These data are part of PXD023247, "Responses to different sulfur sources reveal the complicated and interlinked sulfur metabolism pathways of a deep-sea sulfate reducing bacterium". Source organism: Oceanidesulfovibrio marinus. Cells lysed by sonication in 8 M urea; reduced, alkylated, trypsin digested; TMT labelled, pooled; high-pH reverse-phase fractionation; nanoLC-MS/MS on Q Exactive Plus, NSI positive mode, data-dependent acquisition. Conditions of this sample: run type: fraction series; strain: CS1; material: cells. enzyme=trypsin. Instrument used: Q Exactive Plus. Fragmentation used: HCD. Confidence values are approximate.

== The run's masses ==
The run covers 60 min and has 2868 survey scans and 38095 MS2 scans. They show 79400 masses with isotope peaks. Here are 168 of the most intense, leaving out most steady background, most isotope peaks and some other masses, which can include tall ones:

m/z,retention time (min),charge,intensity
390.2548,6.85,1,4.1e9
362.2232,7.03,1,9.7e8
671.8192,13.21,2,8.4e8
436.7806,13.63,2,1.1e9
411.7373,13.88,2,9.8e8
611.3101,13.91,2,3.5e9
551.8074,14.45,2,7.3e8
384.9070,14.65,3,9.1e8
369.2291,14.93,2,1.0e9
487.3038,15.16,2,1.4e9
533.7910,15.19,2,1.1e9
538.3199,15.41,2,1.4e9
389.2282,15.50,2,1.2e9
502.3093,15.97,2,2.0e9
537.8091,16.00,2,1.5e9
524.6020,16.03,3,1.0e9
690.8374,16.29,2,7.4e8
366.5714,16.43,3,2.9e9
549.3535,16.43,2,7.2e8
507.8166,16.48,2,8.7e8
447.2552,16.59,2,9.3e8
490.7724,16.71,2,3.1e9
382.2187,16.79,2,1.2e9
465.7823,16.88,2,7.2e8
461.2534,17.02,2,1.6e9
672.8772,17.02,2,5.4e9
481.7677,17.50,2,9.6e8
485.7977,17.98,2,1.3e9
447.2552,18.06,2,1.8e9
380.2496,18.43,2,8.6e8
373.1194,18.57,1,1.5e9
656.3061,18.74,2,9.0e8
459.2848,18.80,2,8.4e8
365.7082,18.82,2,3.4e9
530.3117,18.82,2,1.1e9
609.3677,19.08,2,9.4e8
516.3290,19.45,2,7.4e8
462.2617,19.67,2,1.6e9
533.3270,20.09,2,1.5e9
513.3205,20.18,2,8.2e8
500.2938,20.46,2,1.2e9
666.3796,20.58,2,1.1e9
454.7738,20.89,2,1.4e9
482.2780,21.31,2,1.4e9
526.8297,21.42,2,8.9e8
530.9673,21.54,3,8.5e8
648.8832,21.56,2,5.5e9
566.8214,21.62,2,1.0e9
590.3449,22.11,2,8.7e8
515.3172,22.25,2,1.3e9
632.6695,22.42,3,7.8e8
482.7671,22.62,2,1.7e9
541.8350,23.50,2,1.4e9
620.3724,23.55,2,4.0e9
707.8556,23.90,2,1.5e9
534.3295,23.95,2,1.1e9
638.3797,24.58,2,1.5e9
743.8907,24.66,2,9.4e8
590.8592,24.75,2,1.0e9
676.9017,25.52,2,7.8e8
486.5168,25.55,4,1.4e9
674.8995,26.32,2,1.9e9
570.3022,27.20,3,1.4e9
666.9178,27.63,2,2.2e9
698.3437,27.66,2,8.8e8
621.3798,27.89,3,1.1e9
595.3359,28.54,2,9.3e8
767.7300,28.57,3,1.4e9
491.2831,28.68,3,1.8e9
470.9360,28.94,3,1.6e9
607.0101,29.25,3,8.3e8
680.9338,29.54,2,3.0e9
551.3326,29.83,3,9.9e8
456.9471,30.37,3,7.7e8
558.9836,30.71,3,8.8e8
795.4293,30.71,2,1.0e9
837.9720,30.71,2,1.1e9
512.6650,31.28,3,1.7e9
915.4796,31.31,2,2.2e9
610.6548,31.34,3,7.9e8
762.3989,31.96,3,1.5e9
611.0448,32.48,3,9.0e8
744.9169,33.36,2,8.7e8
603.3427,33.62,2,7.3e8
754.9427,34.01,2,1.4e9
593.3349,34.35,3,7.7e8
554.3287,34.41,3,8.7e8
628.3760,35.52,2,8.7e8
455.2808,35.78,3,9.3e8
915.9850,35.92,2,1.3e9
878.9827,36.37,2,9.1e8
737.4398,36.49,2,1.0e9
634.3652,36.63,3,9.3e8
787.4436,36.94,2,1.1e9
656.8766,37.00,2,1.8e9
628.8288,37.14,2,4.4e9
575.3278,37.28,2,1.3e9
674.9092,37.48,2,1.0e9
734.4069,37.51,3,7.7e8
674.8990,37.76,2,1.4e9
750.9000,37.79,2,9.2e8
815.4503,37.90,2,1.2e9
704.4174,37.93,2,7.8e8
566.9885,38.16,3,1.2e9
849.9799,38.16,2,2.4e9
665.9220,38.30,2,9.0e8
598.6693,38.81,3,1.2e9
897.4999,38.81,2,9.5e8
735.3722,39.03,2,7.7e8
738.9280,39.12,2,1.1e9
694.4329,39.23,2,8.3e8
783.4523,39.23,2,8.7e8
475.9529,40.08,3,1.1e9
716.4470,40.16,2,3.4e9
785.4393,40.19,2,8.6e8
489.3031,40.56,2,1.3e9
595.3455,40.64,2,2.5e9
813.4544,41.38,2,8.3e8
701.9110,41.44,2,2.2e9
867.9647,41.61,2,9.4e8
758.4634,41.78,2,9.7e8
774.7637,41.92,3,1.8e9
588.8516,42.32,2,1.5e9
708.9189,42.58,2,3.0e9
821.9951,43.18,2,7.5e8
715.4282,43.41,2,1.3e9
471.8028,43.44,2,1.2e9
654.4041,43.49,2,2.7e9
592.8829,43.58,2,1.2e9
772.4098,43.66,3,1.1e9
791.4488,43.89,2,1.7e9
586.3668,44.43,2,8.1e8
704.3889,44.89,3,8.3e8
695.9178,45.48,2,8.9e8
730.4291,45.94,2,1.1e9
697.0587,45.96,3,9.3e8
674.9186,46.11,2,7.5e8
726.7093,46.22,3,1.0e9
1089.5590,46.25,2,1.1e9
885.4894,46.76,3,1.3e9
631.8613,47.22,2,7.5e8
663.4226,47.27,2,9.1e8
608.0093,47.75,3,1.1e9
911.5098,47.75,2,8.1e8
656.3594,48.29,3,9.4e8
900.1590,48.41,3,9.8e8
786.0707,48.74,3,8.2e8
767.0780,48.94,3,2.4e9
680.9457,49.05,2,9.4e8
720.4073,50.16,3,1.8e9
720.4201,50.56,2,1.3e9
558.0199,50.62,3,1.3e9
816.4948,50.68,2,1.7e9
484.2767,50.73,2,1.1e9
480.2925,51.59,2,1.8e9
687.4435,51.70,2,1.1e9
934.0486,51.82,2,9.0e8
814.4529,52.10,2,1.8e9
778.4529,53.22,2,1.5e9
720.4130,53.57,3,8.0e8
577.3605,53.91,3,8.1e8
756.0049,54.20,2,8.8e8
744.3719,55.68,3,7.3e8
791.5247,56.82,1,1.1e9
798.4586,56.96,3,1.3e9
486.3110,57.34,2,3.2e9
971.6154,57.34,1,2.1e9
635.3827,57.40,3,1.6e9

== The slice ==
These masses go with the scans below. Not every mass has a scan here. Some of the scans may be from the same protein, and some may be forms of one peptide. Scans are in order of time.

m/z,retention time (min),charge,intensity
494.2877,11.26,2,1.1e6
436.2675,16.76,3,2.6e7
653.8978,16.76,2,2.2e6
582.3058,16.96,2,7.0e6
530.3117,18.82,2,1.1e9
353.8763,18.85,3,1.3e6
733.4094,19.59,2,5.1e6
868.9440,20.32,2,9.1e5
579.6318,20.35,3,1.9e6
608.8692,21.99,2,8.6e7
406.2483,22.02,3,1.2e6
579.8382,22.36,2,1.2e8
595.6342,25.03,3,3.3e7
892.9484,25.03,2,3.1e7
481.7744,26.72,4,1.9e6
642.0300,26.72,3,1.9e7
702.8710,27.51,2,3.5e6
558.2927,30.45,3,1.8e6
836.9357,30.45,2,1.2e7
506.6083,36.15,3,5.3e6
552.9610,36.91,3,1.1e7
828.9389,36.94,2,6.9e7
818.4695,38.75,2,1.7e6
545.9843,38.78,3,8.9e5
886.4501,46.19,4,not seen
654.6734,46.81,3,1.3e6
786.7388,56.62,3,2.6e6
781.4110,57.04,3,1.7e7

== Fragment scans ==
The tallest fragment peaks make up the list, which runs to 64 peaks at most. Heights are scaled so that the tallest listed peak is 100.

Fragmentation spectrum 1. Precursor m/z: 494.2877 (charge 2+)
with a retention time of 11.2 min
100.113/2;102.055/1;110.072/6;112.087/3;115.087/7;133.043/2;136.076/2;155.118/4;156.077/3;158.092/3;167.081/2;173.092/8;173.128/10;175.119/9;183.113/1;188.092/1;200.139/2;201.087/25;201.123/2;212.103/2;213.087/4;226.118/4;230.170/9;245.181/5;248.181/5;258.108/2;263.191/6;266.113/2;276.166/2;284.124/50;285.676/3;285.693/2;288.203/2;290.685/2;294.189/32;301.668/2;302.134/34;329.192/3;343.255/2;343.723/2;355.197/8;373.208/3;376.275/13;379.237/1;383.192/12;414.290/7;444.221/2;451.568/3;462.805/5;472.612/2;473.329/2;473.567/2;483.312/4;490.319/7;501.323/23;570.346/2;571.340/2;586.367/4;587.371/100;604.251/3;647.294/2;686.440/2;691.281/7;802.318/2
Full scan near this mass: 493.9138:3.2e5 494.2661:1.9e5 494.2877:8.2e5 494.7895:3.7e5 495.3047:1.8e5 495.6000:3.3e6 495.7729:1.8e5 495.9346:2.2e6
Leading candidate: AETVPNK[+229.1629] [very high, 98%]
Source protein: Alanine--glyoxylate aminotransferase family protein (E8L03_19255, A0ABX6NMI2)
Peak identities:
100.113/2 ?;102.055/1 immonium E;110.072/6 ?;112.087/3 ?;115.087/7 ?;133.043/2 ?;136.076/2 ?;155.118/4 ?;156.077/3 ?;158.092/3 ?;167.081/2 ?;173.092/8 a2;173.128/10 internal-TV-CO;175.119/9 ?;183.113/1 internal-TV-H2O;188.092/1 ?;200.139/2 ?;201.087/25 b2;201.123/2 internal-TV;212.103/2 internal-PN;213.087/4 ?;226.118/4 ?;230.170/9 tag ion;245.181/5 ?;248.181/5 ?;258.108/2 ?;263.191/6 ?;266.113/2 ?;276.166/2 ?;284.124/50 b3-H2O;285.676/3 ?;285.693/2 ?;288.203/2 ?;290.685/2 ?;294.189/32 ?;301.668/2 ?;302.134/34 b3;329.192/3 ?;343.255/2 ?;343.723/2 y4++;355.197/8 ?;373.208/3 ?;376.275/13 y1;379.237/1 ?;383.192/12 b4-H2O;414.290/7 ?;444.221/2 ?;451.568/3 ?;462.805/5 ?;472.612/2 ?;473.329/2 ?;473.567/2 ?;483.312/4 ?;490.319/7 y2;501.323/23 ?;570.346/2 y3-NH3;571.340/2 ?;586.367/4 ?;587.371/100 y3;604.251/3 ?;647.294/2 ?;686.440/2 y4;691.281/7 ?;802.318/2 ?

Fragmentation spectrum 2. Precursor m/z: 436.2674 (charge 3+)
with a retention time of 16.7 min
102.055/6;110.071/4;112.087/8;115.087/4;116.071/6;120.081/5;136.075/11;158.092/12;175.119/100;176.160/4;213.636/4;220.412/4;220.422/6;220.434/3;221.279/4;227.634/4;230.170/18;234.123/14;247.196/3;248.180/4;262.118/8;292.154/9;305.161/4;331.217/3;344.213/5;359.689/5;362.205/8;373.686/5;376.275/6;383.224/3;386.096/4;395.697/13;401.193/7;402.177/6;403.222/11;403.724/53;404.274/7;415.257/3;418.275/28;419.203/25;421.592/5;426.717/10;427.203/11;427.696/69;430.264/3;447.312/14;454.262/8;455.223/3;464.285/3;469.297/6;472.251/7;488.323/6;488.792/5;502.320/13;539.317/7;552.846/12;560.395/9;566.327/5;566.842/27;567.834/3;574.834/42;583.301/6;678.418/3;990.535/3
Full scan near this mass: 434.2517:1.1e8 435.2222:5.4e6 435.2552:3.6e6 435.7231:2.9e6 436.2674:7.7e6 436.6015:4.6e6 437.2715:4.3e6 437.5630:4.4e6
Leading candidate: [+229.1629]-TFK[+229.1629]PAER [very high, 98%]
Source protein: Aminopeptidase P family protein (E8L03_02305, A0ABX6NB64)
Peak identities:
102.055/6 immonium E;110.071/4 ?;112.087/8 immonium R-NH3;115.087/4 ?;116.071/6 ?;120.081/5 immonium F;136.075/11 ?;158.092/12 y1-NH3;175.119/100 y1;176.160/4 ?;213.636/4 ?;220.412/4 ?;220.422/6 ?;220.434/3 ?;221.279/4 ?;227.634/4 ?;230.170/18 tag ion;234.123/14 ?;247.196/3 ?;248.180/4 ?;262.118/8 ?;292.154/9 ?;305.161/4 ?;331.217/3 b1;344.213/5 ?;359.689/5 ?;362.205/8 ?;373.686/5 ?;376.275/6 ?;383.224/3 ?;386.096/4 ?;395.697/13 ?;401.193/7 ?;402.177/6 ?;403.222/11 ?;403.724/53 ?;404.274/7 ?;415.257/3 y5++;418.275/28 b3++;419.203/25 ?;421.592/5 ?;426.717/10 ?;427.203/11 ?;427.696/69 ?;430.264/3 p-H2O+++;447.312/14 ?;454.262/8 ?;455.223/3 y4-NH3;464.285/3 ?;469.297/6 ?;472.251/7 y4;488.323/6 ?;488.792/5 y6++;502.320/13 b5++;539.317/7 ?;552.846/12 ?;560.395/9 ?;566.327/5 ?;566.842/27 b6++;567.834/3 ?;574.834/42 ?;583.301/6 ?;678.418/3 ?;990.535/3 ?

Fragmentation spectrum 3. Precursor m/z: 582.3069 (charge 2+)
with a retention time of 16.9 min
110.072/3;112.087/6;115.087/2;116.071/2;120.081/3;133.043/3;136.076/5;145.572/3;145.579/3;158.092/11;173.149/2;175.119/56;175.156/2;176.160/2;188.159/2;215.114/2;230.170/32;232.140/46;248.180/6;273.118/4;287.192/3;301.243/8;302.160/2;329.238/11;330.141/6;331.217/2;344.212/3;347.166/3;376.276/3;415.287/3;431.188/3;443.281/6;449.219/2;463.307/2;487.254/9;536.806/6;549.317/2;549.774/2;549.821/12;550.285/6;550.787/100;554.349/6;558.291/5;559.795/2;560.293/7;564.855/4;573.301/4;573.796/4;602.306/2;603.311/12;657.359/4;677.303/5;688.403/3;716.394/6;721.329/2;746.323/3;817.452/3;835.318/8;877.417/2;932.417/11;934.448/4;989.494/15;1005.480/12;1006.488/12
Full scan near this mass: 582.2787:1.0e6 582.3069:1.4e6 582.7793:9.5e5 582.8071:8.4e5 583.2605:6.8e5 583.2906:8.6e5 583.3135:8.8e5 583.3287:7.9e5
Leading candidate: [+229.1629]-GGVC[+57.0215]ITGDR [very high, 99%]
Source protein: Aminopeptidase P family protein (E8L03_02305, A0ABX6NB64)
Peak identities:
110.072/3 ?;112.087/6 immonium R-NH3;115.087/2 ?;116.071/2 ?;120.081/3 ?;133.043/3 immonium C(cam);136.076/5 ?;145.572/3 ?;145.579/3 ?;158.092/11 y1-NH3;173.149/2 ?;175.119/56 y1;175.156/2 ?;176.160/2 ?;188.159/2 ?;215.114/2 ?;230.170/32 tag ion;232.140/46 ?;248.180/6 ?;273.118/4 y2-NH3;287.192/3 b1;301.243/8 ?;302.160/2 ?;329.238/11 ?;330.141/6 y3-NH3;331.217/2 ?;344.212/3 b2;347.166/3 y3;376.276/3 ?;415.287/3 a3;431.188/3 y4-NH3;443.281/6 b3;449.219/2 ?;463.307/2 ?;487.254/9 ?;536.806/6 ?;549.317/2 ?;549.774/2 ?;549.821/12 ?;550.285/6 ?;550.787/100 ?;554.349/6 ?;558.291/5 ?;559.795/2 ?;560.293/7 ?;564.855/4 ?;573.301/4 p-H2O++;573.796/4 p-NH3++;602.306/2 ?;603.311/12 b4;657.359/4 ?;677.303/5 ?;688.403/3 a5;716.394/6 b5;721.329/2 y6;746.323/3 ?;817.452/3 ?;835.318/8 ?;877.417/2 y8;932.417/11 ?;934.448/4 ?;989.494/15 b8;1005.480/12 ?;1006.488/12 ?

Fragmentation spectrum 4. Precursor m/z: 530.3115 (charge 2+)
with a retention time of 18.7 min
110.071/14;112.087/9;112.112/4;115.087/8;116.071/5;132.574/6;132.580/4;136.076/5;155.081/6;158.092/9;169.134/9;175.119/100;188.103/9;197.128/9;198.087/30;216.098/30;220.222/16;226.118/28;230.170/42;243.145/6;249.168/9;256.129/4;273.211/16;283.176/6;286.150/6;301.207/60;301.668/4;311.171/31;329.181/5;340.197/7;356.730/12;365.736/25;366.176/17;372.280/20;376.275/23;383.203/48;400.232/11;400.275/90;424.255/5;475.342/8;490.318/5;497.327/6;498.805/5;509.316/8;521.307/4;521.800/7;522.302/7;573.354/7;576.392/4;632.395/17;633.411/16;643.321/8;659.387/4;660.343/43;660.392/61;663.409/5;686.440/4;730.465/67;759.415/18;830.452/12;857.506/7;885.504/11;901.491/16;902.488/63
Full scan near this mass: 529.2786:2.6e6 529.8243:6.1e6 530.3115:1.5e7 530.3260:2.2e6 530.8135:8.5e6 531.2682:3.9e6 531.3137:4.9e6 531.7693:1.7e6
Leading candidate: [+229.1629]-AVPYPQR [high, 90%]
Source protein: Beta-casein (CSN2, P02666, Bos taurus), a common contaminant
Peak identities:
110.071/14 ?;112.087/9 immonium R-NH3;112.112/4 ?;115.087/8 ?;116.071/5 ?;132.574/6 ?;132.580/4 ?;136.076/5 immonium Y;155.081/6 ?;158.092/9 y1-NH3;169.134/9 internal-VP-CO;175.119/100 y1;188.103/9 ?;197.128/9 internal-VP;198.087/30 ?;216.098/30 ?;220.222/16 ?;226.118/28 internal-PQ;230.170/42 tag ion;243.145/6 ?;249.168/9 ?;256.129/4 ?;273.211/16 a1;283.176/6 ?;286.150/6 y2-NH3;301.207/60 b1;301.668/4 ?;311.171/31 ?;329.181/5 ?;340.197/7 ?;356.730/12 ?;365.736/25 ?;366.176/17 ?;372.280/20 a2;376.275/23 ?;383.203/48 y3-NH3;400.232/11 y3;400.275/90 b2;424.255/5 ?;475.342/8 ?;490.318/5 ?;497.327/6 b3;498.805/5 ?;509.316/8 ?;521.307/4 p-H2O++;521.800/7 p-NH3++;522.302/7 p-NH3++ isotope;573.354/7 ?;576.392/4 ?;632.395/17 a4;633.411/16 ?;643.321/8 y5-NH3;659.387/4 ?;660.343/43 y5;660.392/61 b4;663.409/5 ?;686.440/4 ?;730.465/67 ?;759.415/18 y6;830.452/12 ?;857.506/7 a6;885.504/11 b6;901.491/16 ?;902.488/63 ?

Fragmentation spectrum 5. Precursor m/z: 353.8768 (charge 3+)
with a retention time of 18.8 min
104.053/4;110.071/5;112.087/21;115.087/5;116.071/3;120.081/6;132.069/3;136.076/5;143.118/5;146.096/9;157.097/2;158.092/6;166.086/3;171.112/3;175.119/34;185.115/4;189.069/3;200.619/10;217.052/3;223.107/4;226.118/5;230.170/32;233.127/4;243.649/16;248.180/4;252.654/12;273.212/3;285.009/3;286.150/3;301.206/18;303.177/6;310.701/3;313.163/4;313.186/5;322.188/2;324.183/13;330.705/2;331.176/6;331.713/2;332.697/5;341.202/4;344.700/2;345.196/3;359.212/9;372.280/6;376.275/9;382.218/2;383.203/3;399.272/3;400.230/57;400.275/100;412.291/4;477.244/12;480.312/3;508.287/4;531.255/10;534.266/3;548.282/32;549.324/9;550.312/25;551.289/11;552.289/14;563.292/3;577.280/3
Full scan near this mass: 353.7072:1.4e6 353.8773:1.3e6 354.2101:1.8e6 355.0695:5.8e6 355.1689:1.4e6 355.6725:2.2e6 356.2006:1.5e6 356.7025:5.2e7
Same neutral mass as scan 4, at another charge and at about the same time. Recurring here: that scan's b1, b2, y1 and y3.
Leading candidate: [+229.1629]-AVPYPQR [very high, 99%]
Source protein: Beta-casein (CSN2, P02666, Bos taurus), a common contaminant
Peak identities:
104.053/4 ?;110.071/5 ?;112.087/21 immonium R-NH3;115.087/5 ?;116.071/3 ?;120.081/6 ?;132.069/3 ?;136.076/5 immonium Y;143.118/5 ?;146.096/9 ?;157.097/2 ?;158.092/6 y1-NH3;166.086/3 ?;171.112/3 ?;175.119/34 y1;185.115/4 ?;189.069/3 ?;200.619/10 y3++;217.052/3 ?;223.107/4 ?;226.118/5 internal-PQ;230.170/32 tag ion;233.127/4 ?;243.649/16 ?;248.180/4 ?;252.654/12 ?;273.212/3 a1;285.009/3 ?;286.150/3 y2-NH3;301.206/18 b1;303.177/6 y2;310.701/3 ?;313.163/4 ?;313.186/5 ?;322.188/2 ?;324.183/13 ?;330.705/2 ?;331.176/6 ?;331.713/2 ?;332.697/5 ?;341.202/4 ?;344.700/2 ?;345.196/3 ?;359.212/9 ?;372.280/6 a2;376.275/9 ?;382.218/2 y3-H2O;383.203/3 y3-NH3;399.272/3 ?;400.230/57 y3;400.275/100 b2;412.291/4 ?;477.244/12 ?;480.312/3 ?;508.287/4 ?;531.255/10 ?;534.266/3 ?;548.282/32 ?;549.324/9 ?;550.312/25 ?;551.289/11 ?;552.289/14 ?;563.292/3 y4;577.280/3 ?

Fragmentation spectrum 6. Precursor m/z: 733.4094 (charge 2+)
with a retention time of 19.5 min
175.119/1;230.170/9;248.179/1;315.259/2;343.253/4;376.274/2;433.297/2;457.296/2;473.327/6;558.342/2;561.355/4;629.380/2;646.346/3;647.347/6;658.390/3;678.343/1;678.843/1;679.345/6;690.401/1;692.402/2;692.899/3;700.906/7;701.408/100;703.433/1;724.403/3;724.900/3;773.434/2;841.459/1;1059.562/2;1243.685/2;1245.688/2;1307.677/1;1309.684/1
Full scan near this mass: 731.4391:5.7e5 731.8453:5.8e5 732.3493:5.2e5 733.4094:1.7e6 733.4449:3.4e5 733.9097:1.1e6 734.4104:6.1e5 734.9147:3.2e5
Leading candidate: [+229.1629]-LNTAM[+15.9949]EGAGK[+229.1629] [high, 90%]
Source protein: Alanine--glyoxylate aminotransferase family protein (E8L03_19255, A0ABX6NMI2)
Peak identities:
175.119/1 ?;230.170/9 tag ion;248.179/1 ?;315.259/2 a1;343.253/4 b1;376.274/2 y1;433.297/2 y2;457.296/2 b2;473.327/6 ?;558.342/2 b3;561.355/4 y4;629.380/2 b4;646.346/3 ?;647.347/6 ?;658.390/3 ?;678.343/1 ?;678.843/1 ?;679.345/6 ?;690.401/1 y5;692.402/2 ?;692.899/3 ?;700.906/7 ?;701.408/100 p-CH4SO++;703.433/1 ?;724.403/3 p-H2O++;724.900/3 p-H2O++ isotope;773.434/2 y6-CH4SO;841.459/1 b6-CH4SO;1059.562/2 y9-CH4SO;1243.685/2 ?;1245.688/2 ?;1307.677/1 ?;1309.684/1 ?

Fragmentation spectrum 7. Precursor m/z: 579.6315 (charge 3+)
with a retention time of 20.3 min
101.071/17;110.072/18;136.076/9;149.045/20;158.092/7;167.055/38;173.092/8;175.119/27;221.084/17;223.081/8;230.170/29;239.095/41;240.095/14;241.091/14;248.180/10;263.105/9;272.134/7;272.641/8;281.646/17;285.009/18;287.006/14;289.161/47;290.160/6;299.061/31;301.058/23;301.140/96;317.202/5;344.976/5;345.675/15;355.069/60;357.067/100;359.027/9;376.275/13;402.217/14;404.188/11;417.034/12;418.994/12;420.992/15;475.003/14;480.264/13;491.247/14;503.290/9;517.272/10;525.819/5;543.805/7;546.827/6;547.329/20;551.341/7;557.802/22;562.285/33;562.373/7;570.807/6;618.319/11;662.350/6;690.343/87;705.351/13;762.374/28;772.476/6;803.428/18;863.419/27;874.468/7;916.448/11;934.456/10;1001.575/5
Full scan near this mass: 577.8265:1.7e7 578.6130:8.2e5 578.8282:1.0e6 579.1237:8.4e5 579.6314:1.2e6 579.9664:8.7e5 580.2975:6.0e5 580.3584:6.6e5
Leading candidate: [+229.1629]-C[+57.0215]TAQLATGSTIDNR [very high, 99%]
Source protein: VWA domain-containing protein (E8L03_20660, A0ABX6NKI0)
Peak identities:
101.071/17 immonium Q;110.072/18 ?;136.076/9 ?;149.045/20 ?;158.092/7 y1-NH3;167.055/38 ?;173.092/8 ?;175.119/27 y1;221.084/17 ?;223.081/8 ?;230.170/29 tag ion;239.095/41 ?;240.095/14 ?;241.091/14 ?;248.180/10 ?;263.105/9 ?;272.134/7 y2-NH3;272.641/8 ?;281.646/17 ?;285.009/18 ?;287.006/14 ?;289.161/47 y2;290.160/6 ?;299.061/31 ?;301.058/23 ?;301.140/96 ?;317.202/5 ?;344.976/5 ?;345.675/15 ?;355.069/60 ?;357.067/100 ?;359.027/9 ?;376.275/13 ?;402.217/14 ?;404.188/11 y3;417.034/12 ?;418.994/12 ?;420.992/15 ?;475.003/14 ?;480.264/13 ?;491.247/14 b2;503.290/9 ?;517.272/10 y4;525.819/5 ?;543.805/7 ?;546.827/6 ?;547.329/20 ?;551.341/7 ?;557.802/22 ?;562.285/33 b3;562.373/7 ?;570.807/6 ?;618.319/11 y5;662.350/6 a4;690.343/87 b4;705.351/13 y6;762.374/28 y7;772.476/6 ?;803.428/18 b5;863.419/27 y8;874.468/7 b6;916.448/11 y9-H2O;934.456/10 y9;1001.575/5 ?

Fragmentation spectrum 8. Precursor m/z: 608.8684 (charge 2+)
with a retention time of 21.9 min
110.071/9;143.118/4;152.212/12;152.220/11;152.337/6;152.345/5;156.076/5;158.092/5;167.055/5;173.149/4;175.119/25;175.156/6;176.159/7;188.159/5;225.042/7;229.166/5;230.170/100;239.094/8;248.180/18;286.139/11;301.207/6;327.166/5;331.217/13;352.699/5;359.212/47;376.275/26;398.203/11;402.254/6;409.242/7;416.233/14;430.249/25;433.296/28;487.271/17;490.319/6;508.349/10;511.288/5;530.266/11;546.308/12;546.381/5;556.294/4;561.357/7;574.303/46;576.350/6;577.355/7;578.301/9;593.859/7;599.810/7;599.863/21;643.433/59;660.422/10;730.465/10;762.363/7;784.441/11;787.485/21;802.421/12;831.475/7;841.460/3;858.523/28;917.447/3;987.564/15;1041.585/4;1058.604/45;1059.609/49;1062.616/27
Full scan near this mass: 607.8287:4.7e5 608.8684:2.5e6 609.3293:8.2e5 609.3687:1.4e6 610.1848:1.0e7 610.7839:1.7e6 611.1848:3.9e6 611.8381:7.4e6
Leading candidate: [+229.1629]-EAGSPLGK[+229.1629] [very high, 99%]
Source protein: Aminopeptidase P family protein (E8L03_02305, A0ABX6NB64)
Peak identities:
110.071/9 ?;143.118/4 ?;152.212/12 ?;152.220/11 ?;152.337/6 ?;152.345/5 ?;156.076/5 ?;158.092/5 ?;167.055/5 ?;173.149/4 ?;175.119/25 ?;175.156/6 ?;176.159/7 ?;188.159/5 ?;225.042/7 ?;229.166/5 ?;230.170/100 tag ion;239.094/8 ?;248.180/18 ?;286.139/11 ?;301.207/6 ?;327.166/5 ?;331.217/13 a1;352.699/5 ?;359.212/47 b1;376.275/26 y1;398.203/11 ?;402.254/6 a2;409.242/7 ?;416.233/14 ?;430.249/25 b2;433.296/28 y2;487.271/17 b3;490.319/6 ?;508.349/10 ?;511.288/5 ?;530.266/11 ?;546.308/12 a4;546.381/5 y3;556.294/4 b4-H2O;561.357/7 ?;574.303/46 b4;576.350/6 ?;577.355/7 ?;578.301/9 ?;593.859/7 ?;599.810/7 ?;599.863/21 p-H2O++;643.433/59 y4;660.422/10 ?;730.465/10 y5;762.363/7 ?;784.441/11 b6;787.485/21 y6;802.421/12 ?;831.475/7 ?;841.460/3 b7;858.523/28 y7;917.447/3 ?;987.564/15 ?;1041.585/4 ?;1058.604/45 ?;1059.609/49 ?;1062.616/27 ?

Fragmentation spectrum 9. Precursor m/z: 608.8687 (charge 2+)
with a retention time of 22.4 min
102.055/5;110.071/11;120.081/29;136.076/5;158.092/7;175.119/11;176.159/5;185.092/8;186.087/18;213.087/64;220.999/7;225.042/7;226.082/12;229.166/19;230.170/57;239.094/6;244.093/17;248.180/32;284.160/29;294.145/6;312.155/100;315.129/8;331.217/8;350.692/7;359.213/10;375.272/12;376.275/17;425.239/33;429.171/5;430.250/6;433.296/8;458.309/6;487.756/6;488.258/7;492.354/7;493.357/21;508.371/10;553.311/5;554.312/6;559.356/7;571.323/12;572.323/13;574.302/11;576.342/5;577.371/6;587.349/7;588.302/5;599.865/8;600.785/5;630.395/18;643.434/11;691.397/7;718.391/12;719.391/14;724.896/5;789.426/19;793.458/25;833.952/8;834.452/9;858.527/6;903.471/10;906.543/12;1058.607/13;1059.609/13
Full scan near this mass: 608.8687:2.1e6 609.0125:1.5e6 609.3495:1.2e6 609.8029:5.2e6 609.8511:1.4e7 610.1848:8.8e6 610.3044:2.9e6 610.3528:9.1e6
The same precursor as scan 8. The peaks in common include scan 8's b1, b2, b4, y1, y2, y4 and y7.
Leading candidate: [+229.1629]-EAGSPLGK[+229.1629] [high, 90%]
Source protein: Aminopeptidase P family protein (E8L03_02305, A0ABX6NB64)
Peak identities:
102.055/5 immonium E;110.071/11 ?;120.081/29 ?;136.076/5 ?;158.092/7 ?;175.119/11 ?;176.159/5 ?;185.092/8 ?;186.087/18 ?;213.087/64 ?;220.999/7 ?;225.042/7 ?;226.082/12 ?;229.166/19 ?;230.170/57 tag ion;239.094/6 ?;244.093/17 ?;248.180/32 ?;284.160/29 ?;294.145/6 ?;312.155/100 ?;315.129/8 ?;331.217/8 a1;350.692/7 ?;359.213/10 b1;375.272/12 ?;376.275/17 y1;425.239/33 ?;429.171/5 ?;430.250/6 b2;433.296/8 y2;458.309/6 ?;487.756/6 ?;488.258/7 ?;492.354/7 ?;493.357/21 ?;508.371/10 ?;553.311/5 ?;554.312/6 ?;559.356/7 ?;571.323/12 ?;572.323/13 ?;574.302/11 b4;576.342/5 ?;577.371/6 ?;587.349/7 ?;588.302/5 ?;599.865/8 p-H2O++;600.785/5 ?;630.395/18 ?;643.434/11 y4;691.397/7 ?;718.391/12 ?;719.391/14 ?;724.896/5 ?;789.426/19 ?;793.458/25 ?;833.952/8 ?;834.452/9 ?;858.527/6 y7;903.471/10 ?;906.543/12 ?;1058.607/13 ?;1059.609/13 ?

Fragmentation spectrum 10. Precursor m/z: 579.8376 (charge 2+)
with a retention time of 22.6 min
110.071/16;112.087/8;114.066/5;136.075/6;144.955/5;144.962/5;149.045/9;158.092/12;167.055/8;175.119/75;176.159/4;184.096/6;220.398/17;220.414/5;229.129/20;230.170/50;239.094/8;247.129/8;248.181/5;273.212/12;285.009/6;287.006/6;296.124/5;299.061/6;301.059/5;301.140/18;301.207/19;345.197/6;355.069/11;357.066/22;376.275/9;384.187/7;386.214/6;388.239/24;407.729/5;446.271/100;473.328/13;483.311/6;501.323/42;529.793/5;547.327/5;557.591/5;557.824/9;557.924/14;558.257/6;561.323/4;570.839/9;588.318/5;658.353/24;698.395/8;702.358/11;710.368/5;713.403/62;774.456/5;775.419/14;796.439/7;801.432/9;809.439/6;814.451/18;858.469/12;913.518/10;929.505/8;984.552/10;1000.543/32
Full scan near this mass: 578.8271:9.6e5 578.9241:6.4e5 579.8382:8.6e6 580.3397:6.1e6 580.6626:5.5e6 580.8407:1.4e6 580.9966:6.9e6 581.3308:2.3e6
Leading candidate: [+229.1629]-ASIPDTVAR [very high, 99%]
Source protein: Aminopeptidase P family protein (E8L03_02305, A0ABX6NB64)
Peak identities:
110.071/16 ?;112.087/8 immonium R-NH3;114.066/5 ?;136.075/6 ?;144.955/5 ?;144.962/5 ?;149.045/9 ?;158.092/12 y1-NH3;167.055/8 ?;175.119/75 y1;176.159/4 ?;184.096/6 ?;220.398/17 ?;220.414/5 ?;229.129/20 y2-NH3;230.170/50 tag ion;239.094/8 ?;247.129/8 ?;248.181/5 ?;273.212/12 a1;285.009/6 ?;287.006/6 ?;296.124/5 ?;299.061/6 ?;301.059/5 ?;301.140/18 ?;301.207/19 b1;345.197/6 ?;355.069/11 ?;357.066/22 ?;376.275/9 ?;384.187/7 ?;386.214/6 ?;388.239/24 b2;407.729/5 ?;446.271/100 y4;473.328/13 a3;483.311/6 b3-H2O;501.323/42 b3;529.793/5 ?;547.327/5 ?;557.591/5 ?;557.824/9 ?;557.924/14 ?;558.257/6 ?;561.323/4 ?;570.839/9 ?;588.318/5 ?;658.353/24 y6;698.395/8 ?;702.358/11 ?;710.368/5 ?;713.403/62 b5;774.456/5 ?;775.419/14 ?;796.439/7 b6-H2O;801.432/9 ?;809.439/6 ?;814.451/18 b6;858.469/12 y8;913.518/10 b7;929.505/8 ?;984.552/10 b8;1000.543/32 ?

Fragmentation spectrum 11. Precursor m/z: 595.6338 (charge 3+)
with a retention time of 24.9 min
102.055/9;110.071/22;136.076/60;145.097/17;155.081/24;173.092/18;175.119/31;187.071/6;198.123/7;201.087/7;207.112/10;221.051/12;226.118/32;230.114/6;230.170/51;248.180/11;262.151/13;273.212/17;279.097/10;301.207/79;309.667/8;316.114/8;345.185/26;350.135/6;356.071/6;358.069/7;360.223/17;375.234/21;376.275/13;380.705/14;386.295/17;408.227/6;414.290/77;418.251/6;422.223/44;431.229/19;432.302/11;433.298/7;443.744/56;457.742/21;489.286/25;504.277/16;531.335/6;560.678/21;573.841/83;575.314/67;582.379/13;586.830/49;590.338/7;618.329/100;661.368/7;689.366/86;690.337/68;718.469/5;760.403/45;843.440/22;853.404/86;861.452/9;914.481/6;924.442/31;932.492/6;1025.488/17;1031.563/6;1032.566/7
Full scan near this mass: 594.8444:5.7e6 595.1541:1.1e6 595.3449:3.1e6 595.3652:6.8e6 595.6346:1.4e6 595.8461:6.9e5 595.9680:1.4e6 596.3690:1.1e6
Leading candidate: [+229.1629]-STAEAATAYDAELSR [very high, 99%]
Source protein: 6-phosphogluconolactonase (pgl, A0ABX6NJG2)
Peak identities:
102.055/9 immonium E;110.071/22 ?;136.076/60 immonium Y;145.097/17 internal-TA-CO;155.081/24 internal-TA-H2O;173.092/18 internal-TA;175.119/31 y1;187.071/6 internal-DA;198.123/7 ?;201.087/7 internal-AE;207.112/10 ?;221.051/12 ?;226.118/32 ?;230.114/6 ?;230.170/51 tag ion;248.180/11 ?;262.151/13 y2;273.212/17 ?;279.097/10 internal-YD;301.207/79 ?;309.667/8 ?;316.114/8 internal-DAE;345.185/26 ?;350.135/6 internal-AYD;356.071/6 ?;358.069/7 ?;360.223/17 ?;375.234/21 y3;376.275/13 ?;380.705/14 ?;386.295/17 ?;408.227/6 ?;414.290/77 ?;418.251/6 b2;422.223/44 ?;431.229/19 ?;432.302/11 ?;433.298/7 ?;443.744/56 ?;457.742/21 ?;489.286/25 b3;504.277/16 y4;531.335/6 ?;560.678/21 ?;573.841/83 ?;575.314/67 y5;582.379/13 ?;586.830/49 ?;590.338/7 a4;618.329/100 b4;661.368/7 a5;689.366/86 b5;690.337/68 y6;718.469/5 ?;760.403/45 b6;843.440/22 b7-H2O;853.404/86 y7;861.452/9 b7;914.481/6 b8-H2O;924.442/31 y8;932.492/6 b8;1025.488/17 y9;1031.563/6 ?;1032.566/7 ?

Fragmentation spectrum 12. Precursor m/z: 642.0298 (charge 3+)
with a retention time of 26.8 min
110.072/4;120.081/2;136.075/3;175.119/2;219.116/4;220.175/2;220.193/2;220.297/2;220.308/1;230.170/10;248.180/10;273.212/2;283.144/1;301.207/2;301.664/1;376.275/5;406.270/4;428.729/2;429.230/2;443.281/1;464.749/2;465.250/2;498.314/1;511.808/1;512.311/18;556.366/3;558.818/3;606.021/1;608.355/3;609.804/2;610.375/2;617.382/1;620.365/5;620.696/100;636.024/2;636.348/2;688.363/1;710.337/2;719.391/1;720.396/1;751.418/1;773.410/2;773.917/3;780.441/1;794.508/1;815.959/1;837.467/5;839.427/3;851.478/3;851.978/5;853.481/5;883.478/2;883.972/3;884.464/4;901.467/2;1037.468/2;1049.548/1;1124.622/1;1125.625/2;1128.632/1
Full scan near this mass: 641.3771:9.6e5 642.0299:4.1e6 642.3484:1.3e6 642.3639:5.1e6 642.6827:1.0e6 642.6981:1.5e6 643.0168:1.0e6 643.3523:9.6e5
Leading candidate: [+229.1629]-AAALVRPDGYTGM[+15.9949]K[+229.1629] [high, 90%]
Source protein: HD family phosphohydrolase (DQK91_11505, A0A6P1ZG91)
Peak identities:
110.072/4 ?;120.081/2 ?;136.075/3 immonium Y;175.119/2 ?;219.116/4 ?;220.175/2 ?;220.193/2 ?;220.297/2 ?;220.308/1 ?;230.170/10 tag ion;248.180/10 ?;273.212/2 a1;283.144/1 ?;301.207/2 b1;301.664/1 ?;376.275/5 y1;406.270/4 b6++;428.729/2 ?;429.230/2 ?;443.281/1 b3;464.749/2 ?;465.250/2 ?;498.314/1 ?;511.808/1 ?;512.311/18 b8++;556.366/3 b4;558.818/3 ?;606.021/1 ?;608.355/3 ?;609.804/2 ?;610.375/2 ?;617.382/1 y4-CH4SO;620.365/5 ?;620.696/100 p-CH4SO+++;636.024/2 p-H2O+++;636.348/2 p-NH3+++;688.363/1 ?;710.337/2 ?;719.391/1 ?;720.396/1 ?;751.418/1 ?;773.410/2 ?;773.917/3 ?;780.441/1 y5-CH4SO;794.508/1 b6-NH3;815.959/1 ?;837.467/5 y6-CH4SO;839.427/3 ?;851.478/3 ?;851.978/5 ?;853.481/5 ?;883.478/2 ?;883.972/3 ?;884.464/4 ?;901.467/2 y6;1037.468/2 ?;1049.548/1 y8-CH4SO;1124.622/1 ?;1125.625/2 ?;1128.632/1 ?

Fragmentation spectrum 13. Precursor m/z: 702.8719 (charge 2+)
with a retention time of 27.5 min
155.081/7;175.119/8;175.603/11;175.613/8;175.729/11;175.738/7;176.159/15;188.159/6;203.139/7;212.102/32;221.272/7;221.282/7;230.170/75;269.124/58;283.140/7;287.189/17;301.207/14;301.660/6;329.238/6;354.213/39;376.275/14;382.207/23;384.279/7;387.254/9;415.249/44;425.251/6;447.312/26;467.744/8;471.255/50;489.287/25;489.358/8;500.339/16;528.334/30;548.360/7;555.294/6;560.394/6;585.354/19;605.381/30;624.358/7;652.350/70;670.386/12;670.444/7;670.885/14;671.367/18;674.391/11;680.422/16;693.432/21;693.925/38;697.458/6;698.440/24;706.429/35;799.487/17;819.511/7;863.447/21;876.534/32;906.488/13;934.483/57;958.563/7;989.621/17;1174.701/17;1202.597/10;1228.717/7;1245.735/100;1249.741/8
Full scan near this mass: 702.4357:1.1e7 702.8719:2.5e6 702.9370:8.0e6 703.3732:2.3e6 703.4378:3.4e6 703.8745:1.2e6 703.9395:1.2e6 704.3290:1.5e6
Leading candidate: [+229.1629]-STAYPNAPGGGIA [moderate, 65%] / other [very low, 35%]
Source protein: VWA domain-containing protein (E8L03_20660, A0ABX6NKI0), if the peptide is right
Peak identities:
155.081/7 ?;175.119/8 ?;175.603/11 ?;175.613/8 ?;175.729/11 ?;175.738/7 ?;176.159/15 ?;188.159/6 ?;203.139/7 y2;212.102/32 ?;221.272/7 ?;221.282/7 ?;230.170/75 tag ion;269.124/58 ?;283.140/7 ?;287.189/17 ?;301.207/14 ?;301.660/6 ?;329.238/6 ?;354.213/39 ?;376.275/14 ?;382.207/23 ?;384.279/7 ?;387.254/9 ?;415.249/44 ?;425.251/6 ?;447.312/26 ?;467.744/8 ?;471.255/50 y6;489.287/25 b3;489.358/8 ?;500.339/16 ?;528.334/30 ?;548.360/7 ?;555.294/6 ?;560.394/6 ?;585.354/19 ?;605.381/30 ?;624.358/7 a4;652.350/70 b4;670.386/12 ?;670.444/7 ?;670.885/14 ?;671.367/18 ?;674.391/11 ?;680.422/16 ?;693.432/21 ?;693.925/38 ?;697.458/6 ?;698.440/24 ?;706.429/35 ?;799.487/17 ?;819.511/7 ?;863.447/21 b6;876.534/32 ?;906.488/13 a7;934.483/57 b7;958.563/7 ?;989.621/17 ?;1174.701/17 ?;1202.597/10 b11;1228.717/7 ?;1245.735/100 ?;1249.741/8 ?

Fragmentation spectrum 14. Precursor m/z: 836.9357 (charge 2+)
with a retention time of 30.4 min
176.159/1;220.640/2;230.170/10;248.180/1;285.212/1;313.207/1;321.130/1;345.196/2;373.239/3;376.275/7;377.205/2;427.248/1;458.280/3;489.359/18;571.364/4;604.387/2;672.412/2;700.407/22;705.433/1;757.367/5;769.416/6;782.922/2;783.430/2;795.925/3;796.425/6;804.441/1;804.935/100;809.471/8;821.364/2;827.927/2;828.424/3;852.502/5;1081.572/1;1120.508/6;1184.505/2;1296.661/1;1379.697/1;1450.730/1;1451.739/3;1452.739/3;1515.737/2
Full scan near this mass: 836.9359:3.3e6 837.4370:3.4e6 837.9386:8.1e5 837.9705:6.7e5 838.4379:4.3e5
Leading candidate: [+229.1629]-M[+15.9949]NTNDFTDLK[+229.1629] [very high, 99%]
Source protein: Alanine--glyoxylate aminotransferase family protein (E8L03_19255, A0ABX6NMI2)
Peak identities:
176.159/1 ?;220.640/2 ?;230.170/10 tag ion;248.180/1 ?;285.212/1 ?;313.207/1 ?;321.130/1 ?;345.196/2 ?;373.239/3 ?;376.275/7 y1;377.205/2 b1;427.248/1 b2-CH4SO;458.280/3 ?;489.359/18 y2;571.364/4 ?;604.387/2 y3;672.412/2 ?;700.407/22 ?;705.433/1 y4;757.367/5 b5-CH4SO;769.416/6 ?;782.922/2 ?;783.430/2 ?;795.925/3 ?;796.425/6 ?;804.441/1 ?;804.935/100 p-CH4SO++;809.471/8 ?;821.364/2 b5;827.927/2 p-H2O++;828.424/3 p-NH3++;852.502/5 y5;1081.572/1 y7;1120.508/6 b8-CH4SO;1184.505/2 b8;1296.661/1 y9;1379.697/1 ?;1450.730/1 ?;1451.739/3 ?;1452.739/3 ?;1515.737/2 ?

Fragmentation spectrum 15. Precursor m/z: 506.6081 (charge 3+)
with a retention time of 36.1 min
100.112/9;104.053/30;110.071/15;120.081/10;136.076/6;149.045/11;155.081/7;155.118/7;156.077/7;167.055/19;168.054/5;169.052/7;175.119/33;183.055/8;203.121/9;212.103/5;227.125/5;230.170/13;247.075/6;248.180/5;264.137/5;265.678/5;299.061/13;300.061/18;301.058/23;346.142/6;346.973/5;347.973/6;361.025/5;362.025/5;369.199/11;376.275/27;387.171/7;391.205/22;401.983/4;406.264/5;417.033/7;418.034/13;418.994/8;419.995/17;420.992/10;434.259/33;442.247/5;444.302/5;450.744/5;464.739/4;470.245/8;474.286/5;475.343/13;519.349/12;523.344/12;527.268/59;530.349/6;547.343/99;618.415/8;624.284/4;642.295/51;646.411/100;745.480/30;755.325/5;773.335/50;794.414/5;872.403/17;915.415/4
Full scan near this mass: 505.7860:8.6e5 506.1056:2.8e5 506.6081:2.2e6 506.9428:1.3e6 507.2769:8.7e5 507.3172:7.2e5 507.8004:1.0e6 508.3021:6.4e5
Leading candidate: [+229.1629]-GFIVVMDGTGHR [very high, 99%]
Source protein: Adenylyl-sulfate kinase (DQK91_09400, A0A6P1ZGY6)
Peak identities:
100.112/9 ?;104.053/30 immonium M;110.071/15 immonium H;120.081/10 immonium F;136.076/6 ?;149.045/11 ?;155.081/7 ?;155.118/7 ?;156.077/7 ?;167.055/19 ?;168.054/5 ?;169.052/7 ?;175.119/33 y1;183.055/8 ?;203.121/9 ?;212.103/5 ?;227.125/5 ?;230.170/13 tag ion;247.075/6 internal-MD;248.180/5 ?;264.137/5 y5++;265.678/5 ?;299.061/13 ?;300.061/18 ?;301.058/23 ?;346.142/6 internal-VMD;346.973/5 ?;347.973/6 ?;361.025/5 ?;362.025/5 ?;369.199/11 y3;376.275/27 ?;387.171/7 y7++;391.205/22 ?;401.983/4 ?;406.264/5 a2;417.033/7 ?;418.034/13 ?;418.994/8 ?;419.995/17 ?;420.992/10 ?;434.259/33 b2;442.247/5 ?;444.302/5 ?;450.744/5 ?;464.739/4 ?;470.245/8 y4;474.286/5 ?;475.343/13 ?;519.349/12 a3;523.344/12 ?;527.268/59 y5;530.349/6 ?;547.343/99 b3;618.415/8 a4;624.284/4 y6-H2O;642.295/51 y6;646.411/100 b4;745.480/30 b5;755.325/5 y7-H2O;773.335/50 y7;794.414/5 ?;872.403/17 y8;915.415/4 ?

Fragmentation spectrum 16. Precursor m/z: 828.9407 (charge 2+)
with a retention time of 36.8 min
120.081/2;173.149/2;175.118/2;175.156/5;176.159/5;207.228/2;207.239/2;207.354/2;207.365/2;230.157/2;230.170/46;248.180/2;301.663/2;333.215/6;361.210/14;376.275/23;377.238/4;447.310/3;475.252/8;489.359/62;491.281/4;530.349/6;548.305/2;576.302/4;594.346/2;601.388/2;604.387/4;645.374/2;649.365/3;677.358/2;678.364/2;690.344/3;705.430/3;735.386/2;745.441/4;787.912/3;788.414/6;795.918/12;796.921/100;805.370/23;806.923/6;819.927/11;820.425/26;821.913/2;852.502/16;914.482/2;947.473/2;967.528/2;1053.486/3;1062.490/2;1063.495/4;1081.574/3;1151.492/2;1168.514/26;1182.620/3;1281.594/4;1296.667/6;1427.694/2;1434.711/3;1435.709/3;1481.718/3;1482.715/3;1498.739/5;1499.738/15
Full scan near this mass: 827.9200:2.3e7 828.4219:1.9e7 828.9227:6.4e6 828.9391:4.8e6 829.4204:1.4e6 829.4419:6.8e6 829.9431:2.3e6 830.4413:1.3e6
Relative to scan 14, this peptide measures about 15.99 Da lighter. Recurring here: scan 14's y1, y2, y3, y4, y5, y7 and y9. Moved by the same mass: scan 14's b1 to 361.210, b5 to 805.370, b8 to 1168.514.
Leading candidate: [+229.1629]-MNTNDFTDLK[+229.1629] [very high, 99%]
Source protein: Alanine--glyoxylate aminotransferase family protein (E8L03_19255, A0ABX6NMI2)
Peak identities:
120.081/2 immonium F;173.149/2 ?;175.118/2 ?;175.156/5 ?;176.159/5 ?;207.228/2 ?;207.239/2 ?;207.354/2 ?;207.365/2 ?;230.157/2 ?;230.170/46 tag ion;248.180/2 ?;301.663/2 ?;333.215/6 a1;361.210/14 b1;376.275/23 y1;377.238/4 ?;447.310/3 ?;475.252/8 b2;489.359/62 y2;491.281/4 ?;530.349/6 ?;548.305/2 a3;576.302/4 b3;594.346/2 ?;601.388/2 ?;604.387/4 y3;645.374/2 ?;649.365/3 ?;677.358/2 ?;678.364/2 ?;690.344/3 b4;705.430/3 y4;735.386/2 ?;745.441/4 ?;787.912/3 ?;788.414/6 ?;795.918/12 ?;796.921/100 ?;805.370/23 b5;806.923/6 ?;819.927/11 p-H2O++;820.425/26 p-NH3++;821.913/2 ?;852.502/16 y5;914.482/2 ?;947.473/2 ?;967.528/2 y6;1053.486/3 b7;1062.490/2 ?;1063.495/4 ?;1081.574/3 y7;1151.492/2 b8-NH3;1168.514/26 b8;1182.620/3 y8;1281.594/4 b9;1296.667/6 y9;1427.694/2 ?;1434.711/3 ?;1435.709/3 ?;1481.718/3 ?;1482.715/3 ?;1498.739/5 ?;1499.738/15 ?

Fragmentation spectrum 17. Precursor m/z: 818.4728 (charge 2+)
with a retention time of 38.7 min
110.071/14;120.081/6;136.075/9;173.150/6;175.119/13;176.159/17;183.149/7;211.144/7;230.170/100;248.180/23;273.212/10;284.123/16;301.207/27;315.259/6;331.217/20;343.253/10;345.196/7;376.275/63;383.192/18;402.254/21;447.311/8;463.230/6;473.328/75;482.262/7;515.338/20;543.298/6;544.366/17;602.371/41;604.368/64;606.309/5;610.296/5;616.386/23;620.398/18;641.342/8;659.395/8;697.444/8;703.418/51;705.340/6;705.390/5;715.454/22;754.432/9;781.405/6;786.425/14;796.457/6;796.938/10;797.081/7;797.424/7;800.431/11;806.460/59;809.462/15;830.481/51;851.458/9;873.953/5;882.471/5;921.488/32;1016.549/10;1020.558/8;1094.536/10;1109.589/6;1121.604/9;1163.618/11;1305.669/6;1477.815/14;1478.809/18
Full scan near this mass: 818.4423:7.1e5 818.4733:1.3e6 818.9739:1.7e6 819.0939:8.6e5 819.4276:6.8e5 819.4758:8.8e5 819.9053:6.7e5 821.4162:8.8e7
Leading candidate: [+229.1629]-ATLTVN[+0.9840]GEFPK[+229.1629] [very high, 99%]
Source protein: VWA domain-containing protein (E8L03_20660, A0ABX6NKI0)
Peak identities:
110.071/14 ?;120.081/6 immonium F;136.075/9 ?;173.150/6 ?;175.119/13 ?;176.159/17 ?;183.149/7 ?;211.144/7 ?;230.170/100 tag ion;248.180/23 ?;273.212/10 a1;284.123/16 ?;301.207/27 b1;315.259/6 ?;331.217/20 ?;343.253/10 ?;345.196/7 ?;376.275/63 y1;383.192/18 ?;402.254/21 b2;447.311/8 ?;463.230/6 ?;473.328/75 y2;482.262/7 ?;515.338/20 b3;543.298/6 ?;544.366/17 ?;602.371/41 ?;604.368/64 ?;606.309/5 ?;610.296/5 ?;616.386/23 b4;620.398/18 y3;641.342/8 ?;659.395/8 ?;697.444/8 b5-H2O;703.418/51 ?;705.340/6 ?;705.390/5 ?;715.454/22 b5;754.432/9 ?;781.405/6 ?;786.425/14 ?;796.457/6 ?;796.938/10 ?;797.081/7 ?;797.424/7 ?;800.431/11 ?;806.460/59 y5;809.462/15 p-H2O++;830.481/51 b6;851.458/9 ?;873.953/5 ?;882.471/5 ?;921.488/32 y6;1016.549/10 b8;1020.558/8 y7;1094.536/10 ?;1109.589/6 ?;1121.604/9 y8;1163.618/11 b9;1305.669/6 ?;1477.815/14 ?;1478.809/18 ?

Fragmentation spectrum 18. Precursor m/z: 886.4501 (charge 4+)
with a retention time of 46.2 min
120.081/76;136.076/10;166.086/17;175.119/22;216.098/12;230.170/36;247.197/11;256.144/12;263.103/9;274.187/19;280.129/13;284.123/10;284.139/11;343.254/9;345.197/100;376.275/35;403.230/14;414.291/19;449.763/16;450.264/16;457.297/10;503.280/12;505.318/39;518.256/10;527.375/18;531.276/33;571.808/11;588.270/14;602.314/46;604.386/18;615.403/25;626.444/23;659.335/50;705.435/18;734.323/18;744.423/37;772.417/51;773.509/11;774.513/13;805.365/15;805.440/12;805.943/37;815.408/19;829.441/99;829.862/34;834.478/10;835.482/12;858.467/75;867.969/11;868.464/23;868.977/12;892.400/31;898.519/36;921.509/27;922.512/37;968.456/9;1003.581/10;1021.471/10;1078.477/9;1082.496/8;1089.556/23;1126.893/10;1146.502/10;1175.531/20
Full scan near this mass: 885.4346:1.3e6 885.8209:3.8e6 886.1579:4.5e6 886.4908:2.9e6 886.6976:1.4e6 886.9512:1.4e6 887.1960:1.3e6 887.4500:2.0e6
Leading candidate: unidentified
Some peaks fit a peptide that may have been co-isolated: [+229.1629]-ALIVFGSTTGNTENVSETVEK[+229.1629], 3+, precursor 885.49. Ions: y1 376.275, b2 414.291, y2 505.318, b3 527.375, y3 604.386, b4 626.444, y4 705.435, b5 773.509, y5 834.478, y6 921.509

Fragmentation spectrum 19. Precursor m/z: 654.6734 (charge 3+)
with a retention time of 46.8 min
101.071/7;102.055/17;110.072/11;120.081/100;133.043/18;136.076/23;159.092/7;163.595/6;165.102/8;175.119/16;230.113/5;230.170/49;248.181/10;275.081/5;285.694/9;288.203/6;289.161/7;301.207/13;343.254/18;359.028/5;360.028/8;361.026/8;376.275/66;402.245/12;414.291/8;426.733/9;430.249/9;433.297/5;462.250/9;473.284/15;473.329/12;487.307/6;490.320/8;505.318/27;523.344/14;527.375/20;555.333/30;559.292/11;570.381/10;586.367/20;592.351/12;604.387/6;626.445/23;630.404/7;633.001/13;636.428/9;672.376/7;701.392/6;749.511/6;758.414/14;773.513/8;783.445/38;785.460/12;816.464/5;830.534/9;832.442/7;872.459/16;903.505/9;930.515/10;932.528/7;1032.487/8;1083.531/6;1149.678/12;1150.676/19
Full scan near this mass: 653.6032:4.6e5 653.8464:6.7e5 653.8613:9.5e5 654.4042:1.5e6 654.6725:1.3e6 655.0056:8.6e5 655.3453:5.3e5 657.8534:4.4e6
Leading candidate: [+229.1629]-LPDVEFC[+57.0215]NGDLALNR [very high, 99%]
Source protein: Aminopeptidase P family protein (E8L03_02305, A0ABX6NB64)
Peak identities:
101.071/7 ?;102.055/17 immonium E;110.072/11 ?;120.081/100 immonium F;133.043/18 immonium C(cam);136.076/23 ?;159.092/7 ?;163.595/6 ?;165.102/8 ?;175.119/16 y1;230.113/5 ?;230.170/49 tag ion;248.181/10 ?;275.081/5 ?;285.694/9 ?;288.203/6 ?;289.161/7 y2;301.207/13 ?;343.254/18 b1;359.028/5 ?;360.028/8 ?;361.026/8 ?;376.275/66 ?;402.245/12 y3;414.291/8 ?;426.733/9 ?;430.249/9 ?;433.297/5 ?;462.250/9 ?;473.284/15 y4;473.329/12 ?;487.307/6 ?;490.320/8 ?;505.318/27 ?;523.344/14 ?;527.375/20 ?;555.333/30 b3;559.292/11 ?;570.381/10 ?;586.367/20 y5;592.351/12 ?;604.387/6 ?;626.445/23 ?;630.404/7 ?;633.001/13 ?;636.428/9 ?;672.376/7 ?;701.392/6 y6;749.511/6 ?;758.414/14 y7;773.513/8 ?;783.445/38 b5;785.460/12 ?;816.464/5 ?;830.534/9 ?;832.442/7 ?;872.459/16 y8;903.505/9 ?;930.515/10 b6;932.528/7 ?;1032.487/8 y9;1083.531/6 ?;1149.678/12 ?;1150.676/19 ?
Probable second peptide in the scan: [+229.1629]-AEELLFK[+229.1629], 2+, precursor 654.40. Ions: y1 376.275, b2 430.249, y2 523.344, b3 559.292, y3 636.428, b4 672.376, y4 749.511, b5 785.460, b6 932.528

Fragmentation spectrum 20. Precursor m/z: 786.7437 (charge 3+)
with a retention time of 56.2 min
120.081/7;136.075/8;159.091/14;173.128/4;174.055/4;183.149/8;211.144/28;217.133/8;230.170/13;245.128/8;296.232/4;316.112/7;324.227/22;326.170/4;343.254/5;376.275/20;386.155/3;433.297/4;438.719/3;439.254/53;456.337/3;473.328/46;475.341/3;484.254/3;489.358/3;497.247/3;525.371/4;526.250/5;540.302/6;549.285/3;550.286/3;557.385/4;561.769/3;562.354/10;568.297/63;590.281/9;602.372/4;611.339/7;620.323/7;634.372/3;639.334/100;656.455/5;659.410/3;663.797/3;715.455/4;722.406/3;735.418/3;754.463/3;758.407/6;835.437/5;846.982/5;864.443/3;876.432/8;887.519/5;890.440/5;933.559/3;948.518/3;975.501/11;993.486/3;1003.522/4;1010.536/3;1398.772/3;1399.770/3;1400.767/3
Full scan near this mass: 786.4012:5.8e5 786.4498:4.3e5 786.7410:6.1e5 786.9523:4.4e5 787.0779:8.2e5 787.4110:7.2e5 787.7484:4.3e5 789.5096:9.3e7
Leading candidate: [+229.1629]-GFDAPFEEGM[+15.9949]VFALEPK[+229.1629] [very high, 99%]
Source protein: Aminopeptidase P family protein (E8L03_02305, A0ABX6NB64)
Peak identities:
120.081/7 immonium F;136.075/8 ?;159.091/14 ?;173.128/4 ?;174.055/4 ?;183.149/8 ?;211.144/28 ?;217.133/8 ?;230.170/13 tag ion;245.128/8 ?;296.232/4 ?;316.112/7 ?;324.227/22 ?;326.170/4 ?;343.254/5 ?;376.275/20 y1;386.155/3 ?;433.297/4 ?;438.719/3 ?;439.254/53 ?;456.337/3 ?;473.328/46 y2;475.341/3 ?;484.254/3 ?;489.358/3 ?;497.247/3 ?;525.371/4 ?;526.250/5 ?;540.302/6 ?;549.285/3 b3;550.286/3 ?;557.385/4 ?;561.769/3 ?;562.354/10 ?;568.297/63 ?;590.281/9 ?;602.372/4 y3;611.339/7 ?;620.323/7 b4;634.372/3 ?;639.334/100 ?;656.455/5 ?;659.410/3 ?;663.797/3 ?;715.455/4 y4;722.406/3 ?;735.418/3 ?;754.463/3 ?;758.407/6 ?;835.437/5 ?;846.982/5 ?;864.443/3 b6;876.432/8 ?;887.519/5 ?;890.440/5 ?;933.559/3 y6;948.518/3 ?;975.501/11 ?;993.486/3 b7;1003.522/4 ?;1010.536/3 ?;1398.772/3 ?;1399.770/3 ?;1400.767/3 ?

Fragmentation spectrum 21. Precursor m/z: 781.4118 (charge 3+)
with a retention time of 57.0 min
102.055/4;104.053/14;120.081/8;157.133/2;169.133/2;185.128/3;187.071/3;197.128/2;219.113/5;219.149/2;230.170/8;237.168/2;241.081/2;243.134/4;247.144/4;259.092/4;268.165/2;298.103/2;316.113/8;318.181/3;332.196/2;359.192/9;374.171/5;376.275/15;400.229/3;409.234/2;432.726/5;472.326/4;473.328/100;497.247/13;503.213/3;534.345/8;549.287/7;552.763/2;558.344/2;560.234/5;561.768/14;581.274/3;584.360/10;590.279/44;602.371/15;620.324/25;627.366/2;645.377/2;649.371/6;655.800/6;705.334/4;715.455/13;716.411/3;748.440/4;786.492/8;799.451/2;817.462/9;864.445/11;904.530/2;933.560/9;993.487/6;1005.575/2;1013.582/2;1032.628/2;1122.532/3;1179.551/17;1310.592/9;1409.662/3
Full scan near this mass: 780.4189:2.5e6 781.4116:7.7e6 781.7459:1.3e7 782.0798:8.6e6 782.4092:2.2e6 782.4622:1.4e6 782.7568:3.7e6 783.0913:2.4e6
Compared with scan 20, the neutral mass is about 16.00 Da lighter. Shared peaks include scan 20's b4, b6, b7, y1, y2, y3, y4 and y6.
Leading candidate: [+229.1629]-GFDAPFEEGMVFALEPK[+229.1629] [very high, 99%]
Source protein: Aminopeptidase P family protein (E8L03_02305, A0ABX6NB64)
Peak identities:
102.055/4 immonium E;104.053/14 immonium M;120.081/8 immonium F;157.133/2 internal-AL-CO;169.133/2 ?;185.128/3 internal-AL;187.071/3 internal-DA;197.128/2 ?;219.113/5 internal-FA;219.149/2 internal-VF-CO;230.170/8 tag ion;237.168/2 y2++;241.081/2 internal-EE-H2O;243.134/4 internal-LE;247.144/4 internal-VF;259.092/4 internal-EE;268.165/2 ?;298.103/2 internal-EEG-H2O;316.113/8 internal-EEG;318.181/3 internal-VFA;332.196/2 internal-FAL;359.192/9 ?;374.171/5 internal-PFE;376.275/15 y1;400.229/3 ?;409.234/2 ?;432.726/5 ?;472.326/4 ?;473.328/100 y2;497.247/13 ?;503.213/3 internal-PFEE;534.345/8 ?;549.287/7 b3;552.763/2 ?;558.344/2 ?;560.234/5 internal-PFEEG;561.768/14 ?;581.274/3 ?;584.360/10 y3-H2O;590.279/44 ?;602.371/15 y3;620.324/25 b4;627.366/2 ?;645.377/2 ?;649.371/6 ?;655.800/6 ?;705.334/4 ?;715.455/13 y4;716.411/3 ?;748.440/4 ?;786.492/8 y5;799.451/2 ?;817.462/9 ?;864.445/11 b6;904.530/2 ?;933.560/9 y6;993.487/6 b7;1005.575/2 ?;1013.582/2 ?;1032.628/2 y7;1122.532/3 b8;1179.551/17 b9;1310.592/9 b10;1409.662/3 b11

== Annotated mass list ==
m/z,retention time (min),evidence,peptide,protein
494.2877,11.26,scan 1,AETVPNK[+229.1629],Alanine--glyoxylate aminotransferase family protein (A0ABX6NMI2)
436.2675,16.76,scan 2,[+229.1629]-TFK[+229.1629]PAER,Aminopeptidase P family protein (A0ABX6NB64)
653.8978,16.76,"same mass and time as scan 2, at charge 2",[+229.1629]-TFK[+229.1629]PAER,Aminopeptidase P family protein (A0ABX6NB64)
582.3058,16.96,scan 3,[+229.1629]-GGVC[+57.0215]ITGDR,Aminopeptidase P family protein (A0ABX6NB64)
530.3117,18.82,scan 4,[+229.1629]-AVPYPQR,"CSN2 of Bos taurus, a contaminant"
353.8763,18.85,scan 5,[+229.1629]-AVPYPQR,"CSN2 of Bos taurus, a contaminant"
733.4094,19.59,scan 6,[+229.1629]-LNTAM[+15.9949]EGAGK[+229.1629],Alanine--glyoxylate aminotransferase family protein (A0ABX6NMI2)
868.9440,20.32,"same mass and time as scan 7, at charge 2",[+229.1629]-C[+57.0215]TAQLATGSTIDNR,VWA domain-containing protein (A0ABX6NKI0)
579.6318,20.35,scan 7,[+229.1629]-C[+57.0215]TAQLATGSTIDNR,VWA domain-containing protein (A0ABX6NKI0)
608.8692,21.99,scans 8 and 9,[+229.1629]-EAGSPLGK[+229.1629],Aminopeptidase P family protein (A0ABX6NB64)
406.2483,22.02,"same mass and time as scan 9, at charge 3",[+229.1629]-EAGSPLGK[+229.1629],Aminopeptidase P family protein (A0ABX6NB64)
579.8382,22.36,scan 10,[+229.1629]-ASIPDTVAR,Aminopeptidase P family protein (A0ABX6NB64)
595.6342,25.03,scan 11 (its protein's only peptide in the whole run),[+229.1629]-STAEAATAYDAELSR,pgl (rests on one peptide)
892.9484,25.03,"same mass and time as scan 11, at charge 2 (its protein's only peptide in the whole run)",[+229.1629]-STAEAATAYDAELSR,pgl (rests on one peptide)
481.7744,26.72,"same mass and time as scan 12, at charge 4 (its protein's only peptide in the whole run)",[+229.1629]-AAALVRPDGYTGM[+15.9949]K[+229.1629],HD family phosphohydrolase (A0A6P1ZG91) (rests on one peptide)
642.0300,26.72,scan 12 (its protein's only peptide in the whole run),[+229.1629]-AAALVRPDGYTGM[+15.9949]K[+229.1629],HD family phosphohydrolase (A0A6P1ZG91) (rests on one peptide)
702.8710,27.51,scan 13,[+229.1629]-STAYPNAPGGGIA (uncertain),"VWA domain-containing protein (A0ABX6NKI0), if the peptide is right"
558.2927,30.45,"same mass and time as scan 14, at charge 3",[+229.1629]-M[+15.9949]NTNDFTDLK[+229.1629],Alanine--glyoxylate aminotransferase family protein (A0ABX6NMI2)
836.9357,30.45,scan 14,[+229.1629]-M[+15.9949]NTNDFTDLK[+229.1629],Alanine--glyoxylate aminotransferase family protein (A0ABX6NMI2)
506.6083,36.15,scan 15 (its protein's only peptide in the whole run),[+229.1629]-GFIVVMDGTGHR,Adenylyl-sulfate kinase (A0A6P1ZGY6) (rests on one peptide)
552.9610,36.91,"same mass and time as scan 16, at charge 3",[+229.1629]-MNTNDFTDLK[+229.1629],Alanine--glyoxylate aminotransferase family protein (A0ABX6NMI2)
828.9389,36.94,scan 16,[+229.1629]-MNTNDFTDLK[+229.1629],Alanine--glyoxylate aminotransferase family protein (A0ABX6NMI2)
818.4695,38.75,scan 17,[+229.1629]-ATLTVN[+0.9840]GEFPK[+229.1629],VWA domain-containing protein (A0ABX6NKI0)
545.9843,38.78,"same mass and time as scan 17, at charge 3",[+229.1629]-ATLTVN[+0.9840]GEFPK[+229.1629],VWA domain-containing protein (A0ABX6NKI0)
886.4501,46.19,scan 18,no label,-
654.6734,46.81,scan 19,[+229.1629]-LPDVEFC[+57.0215]NGDLALNR,Aminopeptidase P family protein (A0ABX6NB64)
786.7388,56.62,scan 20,[+229.1629]-GFDAPFEEGM[+15.9949]VFALEPK[+229.1629],Aminopeptidase P family protein (A0ABX6NB64)
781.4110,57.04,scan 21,[+229.1629]-GFDAPFEEGMVFALEPK[+229.1629],Aminopeptidase P family protein (A0ABX6NB64)

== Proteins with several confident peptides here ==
- Scans 1, 6, 14 and 16: 3 peptides of Alanine--glyoxylate aminotransferase family protein (E8L03_19255, A0ABX6NMI2). These scans cover residues 1-10, 219-225 and 340-349 of its 383 residues.
- Scans 2, 3, 8, 9, 10, 19, 20 and 21: 6 peptides of Aminopeptidase P family protein (E8L03_02305, A0ABX6NB64). These scans cover residues 2-8, 98-105, 126-140, 276-284, 354-370 and 391-399 of its 406 residues.
- Scans 7 and 17: 2 peptides of VWA domain-containing protein (E8L03_20660, A0ABX6NKI0). These scans cover residues 281-294 and 570-580 of its 716 residues. Scan 13 may belong here too.